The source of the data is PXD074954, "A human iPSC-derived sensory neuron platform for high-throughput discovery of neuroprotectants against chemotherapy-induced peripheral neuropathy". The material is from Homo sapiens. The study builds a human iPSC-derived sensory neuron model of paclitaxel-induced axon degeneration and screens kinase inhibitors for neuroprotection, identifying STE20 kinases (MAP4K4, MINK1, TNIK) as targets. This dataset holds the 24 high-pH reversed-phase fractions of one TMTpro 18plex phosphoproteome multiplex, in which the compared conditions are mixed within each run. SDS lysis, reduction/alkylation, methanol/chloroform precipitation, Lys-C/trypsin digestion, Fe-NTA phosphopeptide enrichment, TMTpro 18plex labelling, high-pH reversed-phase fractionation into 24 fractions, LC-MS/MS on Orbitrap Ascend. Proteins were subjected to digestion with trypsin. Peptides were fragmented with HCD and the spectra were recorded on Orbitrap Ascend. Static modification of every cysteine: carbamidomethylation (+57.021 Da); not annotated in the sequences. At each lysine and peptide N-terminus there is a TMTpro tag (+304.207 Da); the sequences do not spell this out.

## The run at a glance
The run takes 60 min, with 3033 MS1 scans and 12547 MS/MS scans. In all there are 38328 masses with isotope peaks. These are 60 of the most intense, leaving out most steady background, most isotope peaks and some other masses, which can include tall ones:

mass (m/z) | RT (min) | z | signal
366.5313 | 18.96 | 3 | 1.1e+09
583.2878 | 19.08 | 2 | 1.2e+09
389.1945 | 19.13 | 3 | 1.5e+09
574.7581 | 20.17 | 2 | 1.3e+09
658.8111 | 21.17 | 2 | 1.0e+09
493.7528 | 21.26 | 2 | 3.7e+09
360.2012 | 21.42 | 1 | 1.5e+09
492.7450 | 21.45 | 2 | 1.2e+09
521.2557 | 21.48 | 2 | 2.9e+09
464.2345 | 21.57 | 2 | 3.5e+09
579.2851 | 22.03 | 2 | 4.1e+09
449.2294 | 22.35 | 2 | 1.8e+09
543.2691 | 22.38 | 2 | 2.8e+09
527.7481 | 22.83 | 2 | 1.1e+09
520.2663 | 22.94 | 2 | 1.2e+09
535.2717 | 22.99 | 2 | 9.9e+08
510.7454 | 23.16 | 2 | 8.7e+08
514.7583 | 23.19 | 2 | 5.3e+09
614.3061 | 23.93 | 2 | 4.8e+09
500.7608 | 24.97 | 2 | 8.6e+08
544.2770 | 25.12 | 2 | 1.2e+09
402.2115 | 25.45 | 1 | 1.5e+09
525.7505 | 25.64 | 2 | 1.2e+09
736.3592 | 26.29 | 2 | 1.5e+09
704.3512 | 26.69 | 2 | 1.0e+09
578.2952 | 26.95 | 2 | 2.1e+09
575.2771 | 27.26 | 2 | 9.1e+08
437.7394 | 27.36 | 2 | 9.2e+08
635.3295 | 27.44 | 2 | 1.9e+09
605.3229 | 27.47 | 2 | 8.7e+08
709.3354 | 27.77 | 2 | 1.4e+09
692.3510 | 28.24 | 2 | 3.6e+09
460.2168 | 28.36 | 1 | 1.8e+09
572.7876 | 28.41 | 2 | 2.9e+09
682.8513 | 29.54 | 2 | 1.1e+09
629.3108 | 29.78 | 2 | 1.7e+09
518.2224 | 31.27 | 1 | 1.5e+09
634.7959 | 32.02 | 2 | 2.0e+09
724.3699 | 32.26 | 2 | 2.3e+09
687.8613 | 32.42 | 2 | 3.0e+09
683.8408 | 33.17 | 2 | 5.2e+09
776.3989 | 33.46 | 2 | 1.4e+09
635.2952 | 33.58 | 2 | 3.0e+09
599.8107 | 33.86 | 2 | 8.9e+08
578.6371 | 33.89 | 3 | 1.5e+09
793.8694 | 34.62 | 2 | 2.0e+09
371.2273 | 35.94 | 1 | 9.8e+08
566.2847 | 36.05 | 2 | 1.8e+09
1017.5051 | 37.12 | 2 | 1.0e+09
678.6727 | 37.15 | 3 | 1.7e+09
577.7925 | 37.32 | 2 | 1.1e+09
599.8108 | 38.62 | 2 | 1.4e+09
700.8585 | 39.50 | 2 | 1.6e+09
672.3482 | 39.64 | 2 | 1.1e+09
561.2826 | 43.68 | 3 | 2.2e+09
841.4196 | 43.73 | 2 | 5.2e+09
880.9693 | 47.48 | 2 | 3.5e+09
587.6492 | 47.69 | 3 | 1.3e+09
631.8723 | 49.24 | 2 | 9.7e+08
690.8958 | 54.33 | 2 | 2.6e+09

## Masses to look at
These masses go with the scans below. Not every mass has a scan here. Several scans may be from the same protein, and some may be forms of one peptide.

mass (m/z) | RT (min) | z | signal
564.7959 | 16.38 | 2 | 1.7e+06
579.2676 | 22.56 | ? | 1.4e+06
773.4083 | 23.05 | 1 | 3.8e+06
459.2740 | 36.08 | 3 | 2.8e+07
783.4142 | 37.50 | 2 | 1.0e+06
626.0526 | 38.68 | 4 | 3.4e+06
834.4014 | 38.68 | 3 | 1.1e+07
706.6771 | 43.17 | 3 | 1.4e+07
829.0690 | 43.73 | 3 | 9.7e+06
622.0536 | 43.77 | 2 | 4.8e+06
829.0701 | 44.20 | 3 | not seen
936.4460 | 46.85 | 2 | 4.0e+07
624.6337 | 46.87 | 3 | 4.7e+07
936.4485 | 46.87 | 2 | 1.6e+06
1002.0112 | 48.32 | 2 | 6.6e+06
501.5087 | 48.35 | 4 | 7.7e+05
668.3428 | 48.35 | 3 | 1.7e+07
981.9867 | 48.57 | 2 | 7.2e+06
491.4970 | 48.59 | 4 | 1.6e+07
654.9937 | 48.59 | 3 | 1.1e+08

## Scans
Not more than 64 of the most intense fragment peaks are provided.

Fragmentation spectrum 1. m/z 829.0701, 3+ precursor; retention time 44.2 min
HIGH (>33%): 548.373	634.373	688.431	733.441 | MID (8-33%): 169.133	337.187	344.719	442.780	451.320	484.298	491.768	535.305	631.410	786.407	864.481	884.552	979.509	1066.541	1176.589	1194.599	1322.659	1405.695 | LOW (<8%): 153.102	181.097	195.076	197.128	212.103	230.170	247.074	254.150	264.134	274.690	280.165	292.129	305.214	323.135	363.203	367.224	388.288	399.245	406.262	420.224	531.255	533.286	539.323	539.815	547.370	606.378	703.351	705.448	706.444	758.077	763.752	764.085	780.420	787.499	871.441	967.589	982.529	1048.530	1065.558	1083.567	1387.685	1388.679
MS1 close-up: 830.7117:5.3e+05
Best candidate: TEVVMN[Deamidated]S[Phospho]QQTPVGT[Phospho]PK (probable, 90%)
Protein: Paralemmin-1 (PALM, O75781)
Annotated peaks: [(169.133, "int. PV-28"), (197.128, "int. PV"), (247.074, "int. MN[Deamidated]"), (254.150, "int. PVG"), (274.690, "y2^2"), (305.214, "tag ion"), (344.719, "y4-98^2"), (406.262, "b1"), (442.780, "y6-98^2"), (451.320, "y1"), (491.768, "y6^2"), (533.286, "y7-18^2"), (535.305, "b2"), (548.373, "y2"), (606.378, "a3"), (631.410, "y3-98"), (634.373, "b3"), (688.431, "y4-98"), (705.448, "a4"), (733.441, "b4"), (786.407, "y4"), (787.499, "y5-98"), (864.481, "b5"), (884.552, "y6-98"), (979.509, "b6"), (982.529, "y6"), (1048.530, "b7-98"), (1065.558, "y7-18"), (1066.541, "y7-17"), (1083.567, "y7"), (1176.589, "b8-98"), (1194.599, "y8-17"), (1322.659, "y9-17"), (1405.695, "b10-98")]

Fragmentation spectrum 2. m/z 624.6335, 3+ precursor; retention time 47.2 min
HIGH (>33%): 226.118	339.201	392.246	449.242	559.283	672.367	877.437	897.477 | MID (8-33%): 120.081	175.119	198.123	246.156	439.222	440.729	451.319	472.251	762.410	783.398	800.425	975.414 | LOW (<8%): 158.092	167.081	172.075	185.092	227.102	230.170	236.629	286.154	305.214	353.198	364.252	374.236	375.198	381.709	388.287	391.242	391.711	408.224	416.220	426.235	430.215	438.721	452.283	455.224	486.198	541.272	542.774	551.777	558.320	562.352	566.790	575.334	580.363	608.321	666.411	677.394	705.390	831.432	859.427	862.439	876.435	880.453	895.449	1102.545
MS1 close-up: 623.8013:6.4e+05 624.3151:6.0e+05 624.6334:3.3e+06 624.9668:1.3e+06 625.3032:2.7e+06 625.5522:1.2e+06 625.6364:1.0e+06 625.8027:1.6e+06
Best candidate: SPS[Phospho]FGDPQLSPEAR (probable, 95%)
Protein: Supervillin (SVIL, O95425)
Annotated peaks: [(120.081, "Imm-F"), (158.092, "y1-17"), (167.081, "int. SP-18"), (175.119, "y1"), (185.092, "int. SP"), (198.123, "int. PQ-28"), (226.118, "int. PQ"), (227.102, "int. PE"), (236.629, "y4^2"), (246.156, "y2"), (305.214, "tag ion"), (339.201, "int. PQL"), (364.252, "a1"), (375.198, "y3"), (391.711, "y7-18^2"), (392.246, "b1"), (426.235, "int. PQLS"), (440.729, "y8-17^2"), (449.242, "y8^2"), (455.224, "y4-17"), (472.251, "y4"), (541.272, "y5-18"), (558.320, "b3-98"), (559.283, "y5"), (672.367, "y6"), (705.390, "b4-98"), (762.410, "b5-98"), (783.398, "y7-17"), (800.425, "y7"), (877.437, "b6-98"), (880.453, "y8-17"), (897.477, "y8"), (975.414, "b6"), (1102.545, "b8-98")]

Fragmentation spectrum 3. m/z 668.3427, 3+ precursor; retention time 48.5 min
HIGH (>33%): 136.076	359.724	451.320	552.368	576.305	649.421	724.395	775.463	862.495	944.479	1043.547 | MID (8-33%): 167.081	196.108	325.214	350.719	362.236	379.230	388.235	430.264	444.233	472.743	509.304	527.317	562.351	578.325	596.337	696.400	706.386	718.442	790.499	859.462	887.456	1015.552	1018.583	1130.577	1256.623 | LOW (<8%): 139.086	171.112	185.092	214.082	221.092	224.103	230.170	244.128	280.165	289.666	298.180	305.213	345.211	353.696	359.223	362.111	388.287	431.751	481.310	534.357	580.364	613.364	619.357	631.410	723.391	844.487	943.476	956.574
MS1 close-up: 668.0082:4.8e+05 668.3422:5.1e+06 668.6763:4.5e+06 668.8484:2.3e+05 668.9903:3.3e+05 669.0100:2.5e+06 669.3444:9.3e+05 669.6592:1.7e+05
Best candidate: GFSQYGVSGS[Phospho]PTK (confident, 99%)
Protein: GATOR2 complex protein MIOS (MIOS, Q9NXC5)
Annotated peaks: [(136.076, "Imm-Y"), (221.092, "int. YG"), (244.128, "int. GVS"), (305.213, "tag ion"), (325.214, "y3^2"), (359.724, "y4-98^2"), (362.236, "b1"), (388.235, "y5-98^2"), (431.751, "y6-98^2"), (451.320, "y1"), (481.310, "a2"), (509.304, "b2"), (534.357, "y2-18"), (552.368, "y2"), (578.325, "b3-18"), (596.337, "b3"), (631.410, "y3-18"), (649.421, "y3"), (696.400, "a4"), (706.386, "b4-18"), (718.442, "y4-98"), (724.395, "b4"), (775.463, "y5-98"), (859.462, "a5"), (862.495, "y6-98"), (887.456, "b5"), (944.479, "b6"), (1015.552, "a7"), (1018.583, "y8-98"), (1043.547, "b7"), (1130.577, "b8"), (1256.623, "b10-98")]

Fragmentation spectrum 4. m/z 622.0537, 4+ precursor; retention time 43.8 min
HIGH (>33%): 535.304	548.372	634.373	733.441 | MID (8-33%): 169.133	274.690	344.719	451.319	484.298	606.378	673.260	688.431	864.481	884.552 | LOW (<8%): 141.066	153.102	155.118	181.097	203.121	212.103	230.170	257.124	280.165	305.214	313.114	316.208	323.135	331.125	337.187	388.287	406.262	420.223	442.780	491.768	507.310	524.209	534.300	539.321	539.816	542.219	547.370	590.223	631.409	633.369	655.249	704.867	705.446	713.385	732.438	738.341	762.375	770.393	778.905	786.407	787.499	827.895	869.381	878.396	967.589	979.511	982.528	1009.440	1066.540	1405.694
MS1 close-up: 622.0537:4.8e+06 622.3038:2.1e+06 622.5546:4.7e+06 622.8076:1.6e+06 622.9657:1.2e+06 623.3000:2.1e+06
Same neutral mass as scan 1, in a different charge state and at about the same time. A modification may sit on another residue here, which would move the fragments between the two sites. The peaks in common include that scan's b5, b6, y1, y2, y2^2, y4, y6 and y6^2.
Best candidate: TEVVMN[Deamidated]SQQT[Phospho]PVGT[Phospho]PK (probable, 90%)
Protein: Paralemmin-1 (PALM, O75781)
Annotated peaks: [(257.124, "int. QQ"), (274.690, "y2^2"), (305.214, "tag ion"), (313.114, "int. N[Deamidated]SQ-18"), (316.208, "y3-98^2"), (331.125, "int. N[Deamidated]SQ"), (344.719, "y4-98^2"), (406.262, "b1"), (442.780, "y6-98^2"), (451.319, "y1"), (491.768, "y6^2"), (507.310, "a2"), (535.304, "b2"), (548.372, "y2"), (606.378, "a3"), (631.409, "y3-98"), (634.373, "b3"), (688.431, "y4-98"), (704.867, "y10-98^2"), (705.446, "a4"), (733.441, "b4"), (762.375, "y11-98^2"), (786.407, "y4"), (787.499, "y5-98"), (827.895, "y12-98^2"), (864.481, "b5"), (884.552, "y6-98"), (979.511, "b6"), (982.528, "y6"), (1066.540, "b7"), (1405.694, "b10-98")]

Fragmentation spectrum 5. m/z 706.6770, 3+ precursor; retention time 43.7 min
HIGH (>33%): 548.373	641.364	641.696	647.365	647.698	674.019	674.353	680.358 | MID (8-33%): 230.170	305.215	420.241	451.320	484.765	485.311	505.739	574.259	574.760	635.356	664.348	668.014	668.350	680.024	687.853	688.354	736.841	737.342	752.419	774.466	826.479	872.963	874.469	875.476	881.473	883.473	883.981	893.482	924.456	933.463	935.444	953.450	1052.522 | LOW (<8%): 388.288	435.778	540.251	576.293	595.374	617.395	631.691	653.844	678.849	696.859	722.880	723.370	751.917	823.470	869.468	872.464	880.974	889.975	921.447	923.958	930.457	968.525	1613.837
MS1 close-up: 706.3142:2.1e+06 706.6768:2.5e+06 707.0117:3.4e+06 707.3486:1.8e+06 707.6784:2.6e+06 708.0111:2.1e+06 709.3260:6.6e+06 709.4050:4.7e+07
Best candidate: DSS[Phospho]FTEVPRS[Phospho]PK (likely, 65%) / DS[Phospho]SFTEVPRS[Phospho]PK (unlikely, 30%)
Protein: Supervillin (SVIL, O95425)
Annotated peaks, assuming the first: [(305.215, "tag ion"), (420.241, "b1"), (435.778, "y5-98^2"), (451.320, "y1"), (484.765, "y5^2"), (485.311, "y6-98^2"), (548.373, "y2"), (576.293, "b3-98"), (617.395, "y3-98"), (674.019, "precursor-98^3"), (674.353, "precursor-98^3 isotope"), (722.880, "y9^2"), (723.370, "b4-98"), (736.841, "b10-98^2"), (953.450, "b6-98"), (968.525, "y5"), (1052.522, "b7-98")]

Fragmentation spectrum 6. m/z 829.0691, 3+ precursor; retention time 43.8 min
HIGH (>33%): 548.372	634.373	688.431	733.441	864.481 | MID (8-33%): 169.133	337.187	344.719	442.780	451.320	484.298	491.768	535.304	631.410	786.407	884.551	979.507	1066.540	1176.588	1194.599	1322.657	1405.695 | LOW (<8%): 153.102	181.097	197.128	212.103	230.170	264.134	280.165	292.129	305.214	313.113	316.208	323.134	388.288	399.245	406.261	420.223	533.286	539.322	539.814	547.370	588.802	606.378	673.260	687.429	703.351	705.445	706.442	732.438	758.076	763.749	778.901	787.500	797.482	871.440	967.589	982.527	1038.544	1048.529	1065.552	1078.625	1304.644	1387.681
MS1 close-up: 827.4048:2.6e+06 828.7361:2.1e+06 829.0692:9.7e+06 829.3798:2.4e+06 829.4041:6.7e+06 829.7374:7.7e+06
The same neutral mass as scan 4, at another charge and at about the same time. The peaks in common include that scan's b5, b6, b7, y1, y2, y4, y6 and y6^2.
Best candidate: TEVVMN[Deamidated]SQQT[Phospho]PVGT[Phospho]PK (probable, 90%)
Protein: Paralemmin-1 (PALM, O75781)
Annotated peaks: [(169.133, "int. PV-28"), (197.128, "int. PV"), (305.214, "tag ion"), (316.208, "y3-98^2"), (344.719, "y4-98^2"), (406.261, "b1"), (442.780, "y6-98^2"), (451.320, "y1"), (491.768, "y6^2"), (533.286, "y7-98^2"), (535.304, "b2"), (548.372, "y2"), (606.378, "a3"), (631.410, "y3-98"), (634.373, "b3"), (688.431, "y4-98"), (705.445, "a4"), (733.441, "b4"), (786.407, "y4"), (787.500, "y5-98"), (864.481, "b5"), (884.551, "y6-98"), (979.507, "b6"), (982.527, "y6"), (1038.544, "a7"), (1048.529, "b7-18"), (1066.540, "b7"), (1176.588, "b8-18"), (1194.599, "b8"), (1304.644, "b9-18"), (1322.657, "b9"), (1405.695, "b10-98")]

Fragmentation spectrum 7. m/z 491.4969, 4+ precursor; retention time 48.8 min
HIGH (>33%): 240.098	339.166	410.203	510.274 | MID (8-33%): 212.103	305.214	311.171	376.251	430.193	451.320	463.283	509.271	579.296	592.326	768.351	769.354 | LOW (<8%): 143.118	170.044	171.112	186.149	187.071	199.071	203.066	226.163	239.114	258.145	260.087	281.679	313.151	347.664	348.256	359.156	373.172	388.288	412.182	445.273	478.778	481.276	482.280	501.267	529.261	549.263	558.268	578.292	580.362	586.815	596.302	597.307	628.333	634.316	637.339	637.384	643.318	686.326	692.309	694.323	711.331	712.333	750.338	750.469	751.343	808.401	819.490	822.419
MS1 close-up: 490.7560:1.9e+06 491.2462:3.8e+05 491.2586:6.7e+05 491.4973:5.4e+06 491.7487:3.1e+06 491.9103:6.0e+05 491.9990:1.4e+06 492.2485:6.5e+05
Best candidate: ASETDTHS[Phospho]IGEK (probable, 95%) / ASETDT[Phospho]HSIGEK (unlikely, 5%)
Protein: BCL2/adenovirus E1B 19 kDa protein-interacting protein 3 (BNIP3, Q12983)
Annotated peaks, assuming the first: [(226.163, "y1^2"), (281.679, "y2-18^2"), (305.214, "tag ion"), (348.256, "a1"), (376.251, "b1"), (445.273, "b2-18"), (451.320, "y1"), (463.283, "b2"), (478.778, "y6-98^2"), (558.268, "b8-98^2"), (578.292, "y7^2"), (580.362, "y2"), (586.815, "y8-98^2"), (592.326, "b3"), (637.339, "y9-98^2"), (637.384, "y3"), (643.318, "b10-98^2"), (686.326, "y9^2"), (692.309, "b10^2"), (750.469, "y4"), (808.401, "b5"), (819.490, "y5-98")]

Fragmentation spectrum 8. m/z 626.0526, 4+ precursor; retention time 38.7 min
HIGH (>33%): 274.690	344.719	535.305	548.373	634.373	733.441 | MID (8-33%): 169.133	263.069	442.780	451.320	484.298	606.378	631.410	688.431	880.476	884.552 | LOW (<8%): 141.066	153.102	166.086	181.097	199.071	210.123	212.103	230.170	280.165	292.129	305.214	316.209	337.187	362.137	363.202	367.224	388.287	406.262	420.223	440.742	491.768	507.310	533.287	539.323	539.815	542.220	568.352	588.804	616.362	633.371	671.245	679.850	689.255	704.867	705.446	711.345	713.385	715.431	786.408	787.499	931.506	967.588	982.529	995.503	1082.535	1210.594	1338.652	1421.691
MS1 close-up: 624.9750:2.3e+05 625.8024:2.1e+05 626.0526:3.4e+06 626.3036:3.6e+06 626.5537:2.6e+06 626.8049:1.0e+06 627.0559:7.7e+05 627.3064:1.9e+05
Compared with scan 1, the neutral mass is about 15.99 Da heavier. Recurring here: scan 1's b3, b4, y1, y2, y2^2, y4, y6 and y6^2. Shifted by that mass: scan 1's b5 to 880.476, b6 to 995.503.
Best candidate: TEVVM[Oxidation]N[Deamidated]S[Phospho]QQTPVGT[Phospho]PK (probable, 85%)
Protein: Paralemmin-1 (PALM, O75781)
Annotated peaks: [(263.069, "int. M[Oxidation]N[Deamidated]"), (274.690, "y2^2"), (305.214, "tag ion"), (316.209, "y3-98^2"), (344.719, "y4-98^2"), (362.137, "int. VM[Oxidation]N[Deamidated]"), (406.262, "b1"), (442.780, "y6-98^2"), (451.320, "y1"), (491.768, "y6^2"), (507.310, "a2"), (533.287, "y7-18^2"), (535.305, "b2"), (548.373, "y2"), (606.378, "a3"), (616.362, "b3-18"), (631.410, "y3-98"), (634.373, "b3"), (688.431, "y4-98"), (704.867, "y10-98^2"), (705.446, "a4"), (715.431, "b4-18"), (733.441, "b4"), (786.408, "y4"), (787.499, "y5-98"), (880.476, "b5"), (884.552, "y6-98"), (931.506, "b6-64"), (982.529, "y6"), (995.503, "b6"), (1421.691, "b10-98")]

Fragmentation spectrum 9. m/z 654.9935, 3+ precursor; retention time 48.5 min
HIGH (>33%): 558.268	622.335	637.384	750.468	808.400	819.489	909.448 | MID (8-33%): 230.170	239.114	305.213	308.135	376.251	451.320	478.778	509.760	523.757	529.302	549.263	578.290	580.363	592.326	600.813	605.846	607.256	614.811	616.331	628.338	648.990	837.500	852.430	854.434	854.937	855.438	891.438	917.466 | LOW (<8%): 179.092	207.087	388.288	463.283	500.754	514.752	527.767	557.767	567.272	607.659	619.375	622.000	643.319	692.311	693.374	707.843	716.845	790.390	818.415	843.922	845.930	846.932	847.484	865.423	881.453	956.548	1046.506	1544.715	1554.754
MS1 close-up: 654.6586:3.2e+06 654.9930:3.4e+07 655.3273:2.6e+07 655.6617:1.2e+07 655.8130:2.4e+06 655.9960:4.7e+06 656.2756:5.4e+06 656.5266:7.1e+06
The same neutral mass as scan 7, at another charge and at about the same time. The peaks in common include scan 7's b3, b5, b10^2, y1, y2, y3, y4 and y7^2.
Best candidate: ASETDTHS[Phospho]IGEK (confident, 99%)
Protein: BCL2/adenovirus E1B 19 kDa protein-interacting protein 3 (BNIP3, Q12983)
Annotated peaks: [(239.114, "int. TH"), (305.213, "tag ion"), (376.251, "b1"), (451.320, "y1"), (463.283, "b2"), (478.778, "y6-98^2"), (514.752, "b7-18^2"), (523.757, "b7^2"), (527.767, "y6^2"), (529.302, "y7-98^2"), (558.268, "b8-98^2"), (578.290, "y7^2"), (580.363, "y2"), (592.326, "b3"), (607.256, "b8^2"), (614.811, "b9-98^2"), (619.375, "y3-18"), (622.335, "precursor-98^3"), (637.384, "y3"), (643.319, "b10-98^2"), (648.990, "precursor-18^3"), (692.311, "b10^2"), (693.374, "b4"), (707.843, "b11-98^2"), (750.468, "y4"), (790.390, "b5-18"), (808.400, "b5"), (819.489, "y5-98"), (881.453, "a6"), (891.438, "b6-18"), (909.448, "b6"), (917.466, "y5"), (956.548, "y6-98"), (1046.506, "b7")]

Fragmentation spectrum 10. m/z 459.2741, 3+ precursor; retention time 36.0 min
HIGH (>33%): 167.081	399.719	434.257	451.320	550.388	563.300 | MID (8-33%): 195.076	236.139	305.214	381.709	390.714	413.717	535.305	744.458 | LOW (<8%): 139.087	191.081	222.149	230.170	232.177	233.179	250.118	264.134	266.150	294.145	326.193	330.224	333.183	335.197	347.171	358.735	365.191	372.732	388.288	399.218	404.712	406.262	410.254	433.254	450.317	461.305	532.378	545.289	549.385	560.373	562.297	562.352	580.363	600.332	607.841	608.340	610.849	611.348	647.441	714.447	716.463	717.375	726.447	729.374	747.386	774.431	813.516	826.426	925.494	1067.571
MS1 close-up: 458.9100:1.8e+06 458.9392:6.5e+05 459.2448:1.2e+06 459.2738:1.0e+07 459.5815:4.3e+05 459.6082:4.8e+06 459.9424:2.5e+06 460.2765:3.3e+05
Best candidate: ETGFSVK (probable, 90%)
Protein: Tyrosine-protein phosphatase non-receptor type 2 (PTPN2, P17706)
Annotated peaks: [(305.214, "tag ion"), (406.262, "a1"), (434.257, "b1"), (451.320, "y1"), (532.378, "y2-18"), (535.305, "b2"), (550.388, "y2"), (826.426, "b5"), (925.494, "b6")]

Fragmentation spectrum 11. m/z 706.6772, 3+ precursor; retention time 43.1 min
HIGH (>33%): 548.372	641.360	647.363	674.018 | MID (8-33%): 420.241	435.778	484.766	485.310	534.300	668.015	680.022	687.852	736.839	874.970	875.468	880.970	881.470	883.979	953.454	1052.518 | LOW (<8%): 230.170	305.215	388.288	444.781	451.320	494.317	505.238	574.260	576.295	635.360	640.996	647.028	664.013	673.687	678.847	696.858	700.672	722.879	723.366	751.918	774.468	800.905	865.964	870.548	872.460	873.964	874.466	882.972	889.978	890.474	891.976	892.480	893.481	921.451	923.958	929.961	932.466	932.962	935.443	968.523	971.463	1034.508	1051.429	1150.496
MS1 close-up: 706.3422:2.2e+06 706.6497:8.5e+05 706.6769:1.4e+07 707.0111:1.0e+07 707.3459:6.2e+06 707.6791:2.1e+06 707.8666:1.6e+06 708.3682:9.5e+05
Best candidate: DSS[Phospho]FTEVPRS[Phospho]PK (possible, 60%) / DS[Phospho]SFTEVPRS[Phospho]PK (unlikely, 35%)
Protein: Supervillin (SVIL, O95425)
Annotated peaks, assuming the first: [(305.215, "tag ion"), (420.241, "b1"), (435.778, "y5-98^2"), (451.320, "y1"), (484.766, "y5^2"), (485.310, "y6-98^2"), (534.300, "y6^2"), (548.372, "y2"), (576.295, "b3-98"), (674.018, "precursor-98^3"), (700.672, "precursor-18^3"), (722.879, "y9^2"), (723.366, "b4-98"), (736.839, "b10-98^2"), (800.905, "y11-98^2"), (870.548, "y5-98"), (953.454, "b6-98"), (968.523, "y5"), (1051.429, "b6"), (1052.518, "b7-98"), (1150.496, "b7")]

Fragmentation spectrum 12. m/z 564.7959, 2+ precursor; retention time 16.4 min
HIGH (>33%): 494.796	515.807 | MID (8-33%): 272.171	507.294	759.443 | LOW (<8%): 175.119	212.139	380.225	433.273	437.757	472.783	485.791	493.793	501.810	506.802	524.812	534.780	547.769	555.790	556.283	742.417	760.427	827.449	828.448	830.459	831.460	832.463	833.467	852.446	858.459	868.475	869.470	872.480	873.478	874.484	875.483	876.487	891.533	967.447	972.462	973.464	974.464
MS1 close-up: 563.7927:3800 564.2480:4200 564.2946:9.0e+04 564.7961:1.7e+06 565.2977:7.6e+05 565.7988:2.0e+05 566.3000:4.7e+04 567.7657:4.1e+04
Best candidate: GSART[Phospho]PR (likely, 75%) / GS[Phospho]ARTPR (unlikely, 5%)
Protein: Isoform LCRMP-1 of Dihydropyrimidinase-related protein 1 (CRMP1, Q14194-2)
Annotated peaks, assuming the first: [(175.119, "y1"), (272.171, "y2"), (380.225, "b5-98^2"), (515.807, "precursor-98^2"), (555.790, "precursor-18^2"), (556.283, "precursor-17^2"), (759.443, "b5-98")]

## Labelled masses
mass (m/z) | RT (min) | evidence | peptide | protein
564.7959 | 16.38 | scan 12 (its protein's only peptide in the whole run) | GSART[Phospho]PR (site uncertain) | CRMP1 (rests on one peptide)
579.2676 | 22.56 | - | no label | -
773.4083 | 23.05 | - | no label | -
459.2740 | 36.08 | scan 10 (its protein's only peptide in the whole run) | ETGFSVK | PTPN2 (rests on one peptide)
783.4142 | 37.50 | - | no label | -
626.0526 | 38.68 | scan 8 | TEVVM[Oxidation]N[Deamidated]S[Phospho]QQTPVGT[Phospho]PK | PALM
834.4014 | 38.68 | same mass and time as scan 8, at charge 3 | TEVVM[Oxidation]N[Deamidated]S[Phospho]QQTPVGT[Phospho]PK | PALM
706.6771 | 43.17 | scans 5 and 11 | DSS[Phospho]FTEVPRS[Phospho]PK (site uncertain) | SVIL
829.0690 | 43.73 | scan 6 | TEVVMN[Deamidated]SQQT[Phospho]PVGT[Phospho]PK | PALM
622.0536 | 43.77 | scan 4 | TEVVMN[Deamidated]SQQT[Phospho]PVGT[Phospho]PK | PALM
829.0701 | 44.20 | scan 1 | TEVVMN[Deamidated]S[Phospho]QQTPVGT[Phospho]PK | PALM
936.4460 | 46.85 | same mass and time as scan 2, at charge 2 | SPS[Phospho]FGDPQLSPEAR | SVIL
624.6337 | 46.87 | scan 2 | SPS[Phospho]FGDPQLSPEAR | SVIL
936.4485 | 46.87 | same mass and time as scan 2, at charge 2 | SPS[Phospho]FGDPQLSPEAR | SVIL
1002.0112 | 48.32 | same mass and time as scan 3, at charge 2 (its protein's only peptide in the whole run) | GFSQYGVSGS[Phospho]PTK | MIOS (rests on one peptide)
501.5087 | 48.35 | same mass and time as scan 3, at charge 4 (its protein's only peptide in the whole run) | GFSQYGVSGS[Phospho]PTK | MIOS (rests on one peptide)
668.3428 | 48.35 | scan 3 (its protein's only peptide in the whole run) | GFSQYGVSGS[Phospho]PTK | MIOS (rests on one peptide)
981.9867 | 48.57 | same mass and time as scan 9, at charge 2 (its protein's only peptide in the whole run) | ASETDTHS[Phospho]IGEK | BNIP3 (rests on one peptide)
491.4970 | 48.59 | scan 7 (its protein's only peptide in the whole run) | ASETDTHS[Phospho]IGEK (site uncertain) | BNIP3 (rests on one peptide)
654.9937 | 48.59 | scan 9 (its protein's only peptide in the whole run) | ASETDTHS[Phospho]IGEK | BNIP3 (rests on one peptide)

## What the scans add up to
- Scans 2, 5 and 11: 2 peptides of Supervillin (SVIL, O95425). These scans cover residues 236-247 and 261-274 of its 2214 residues.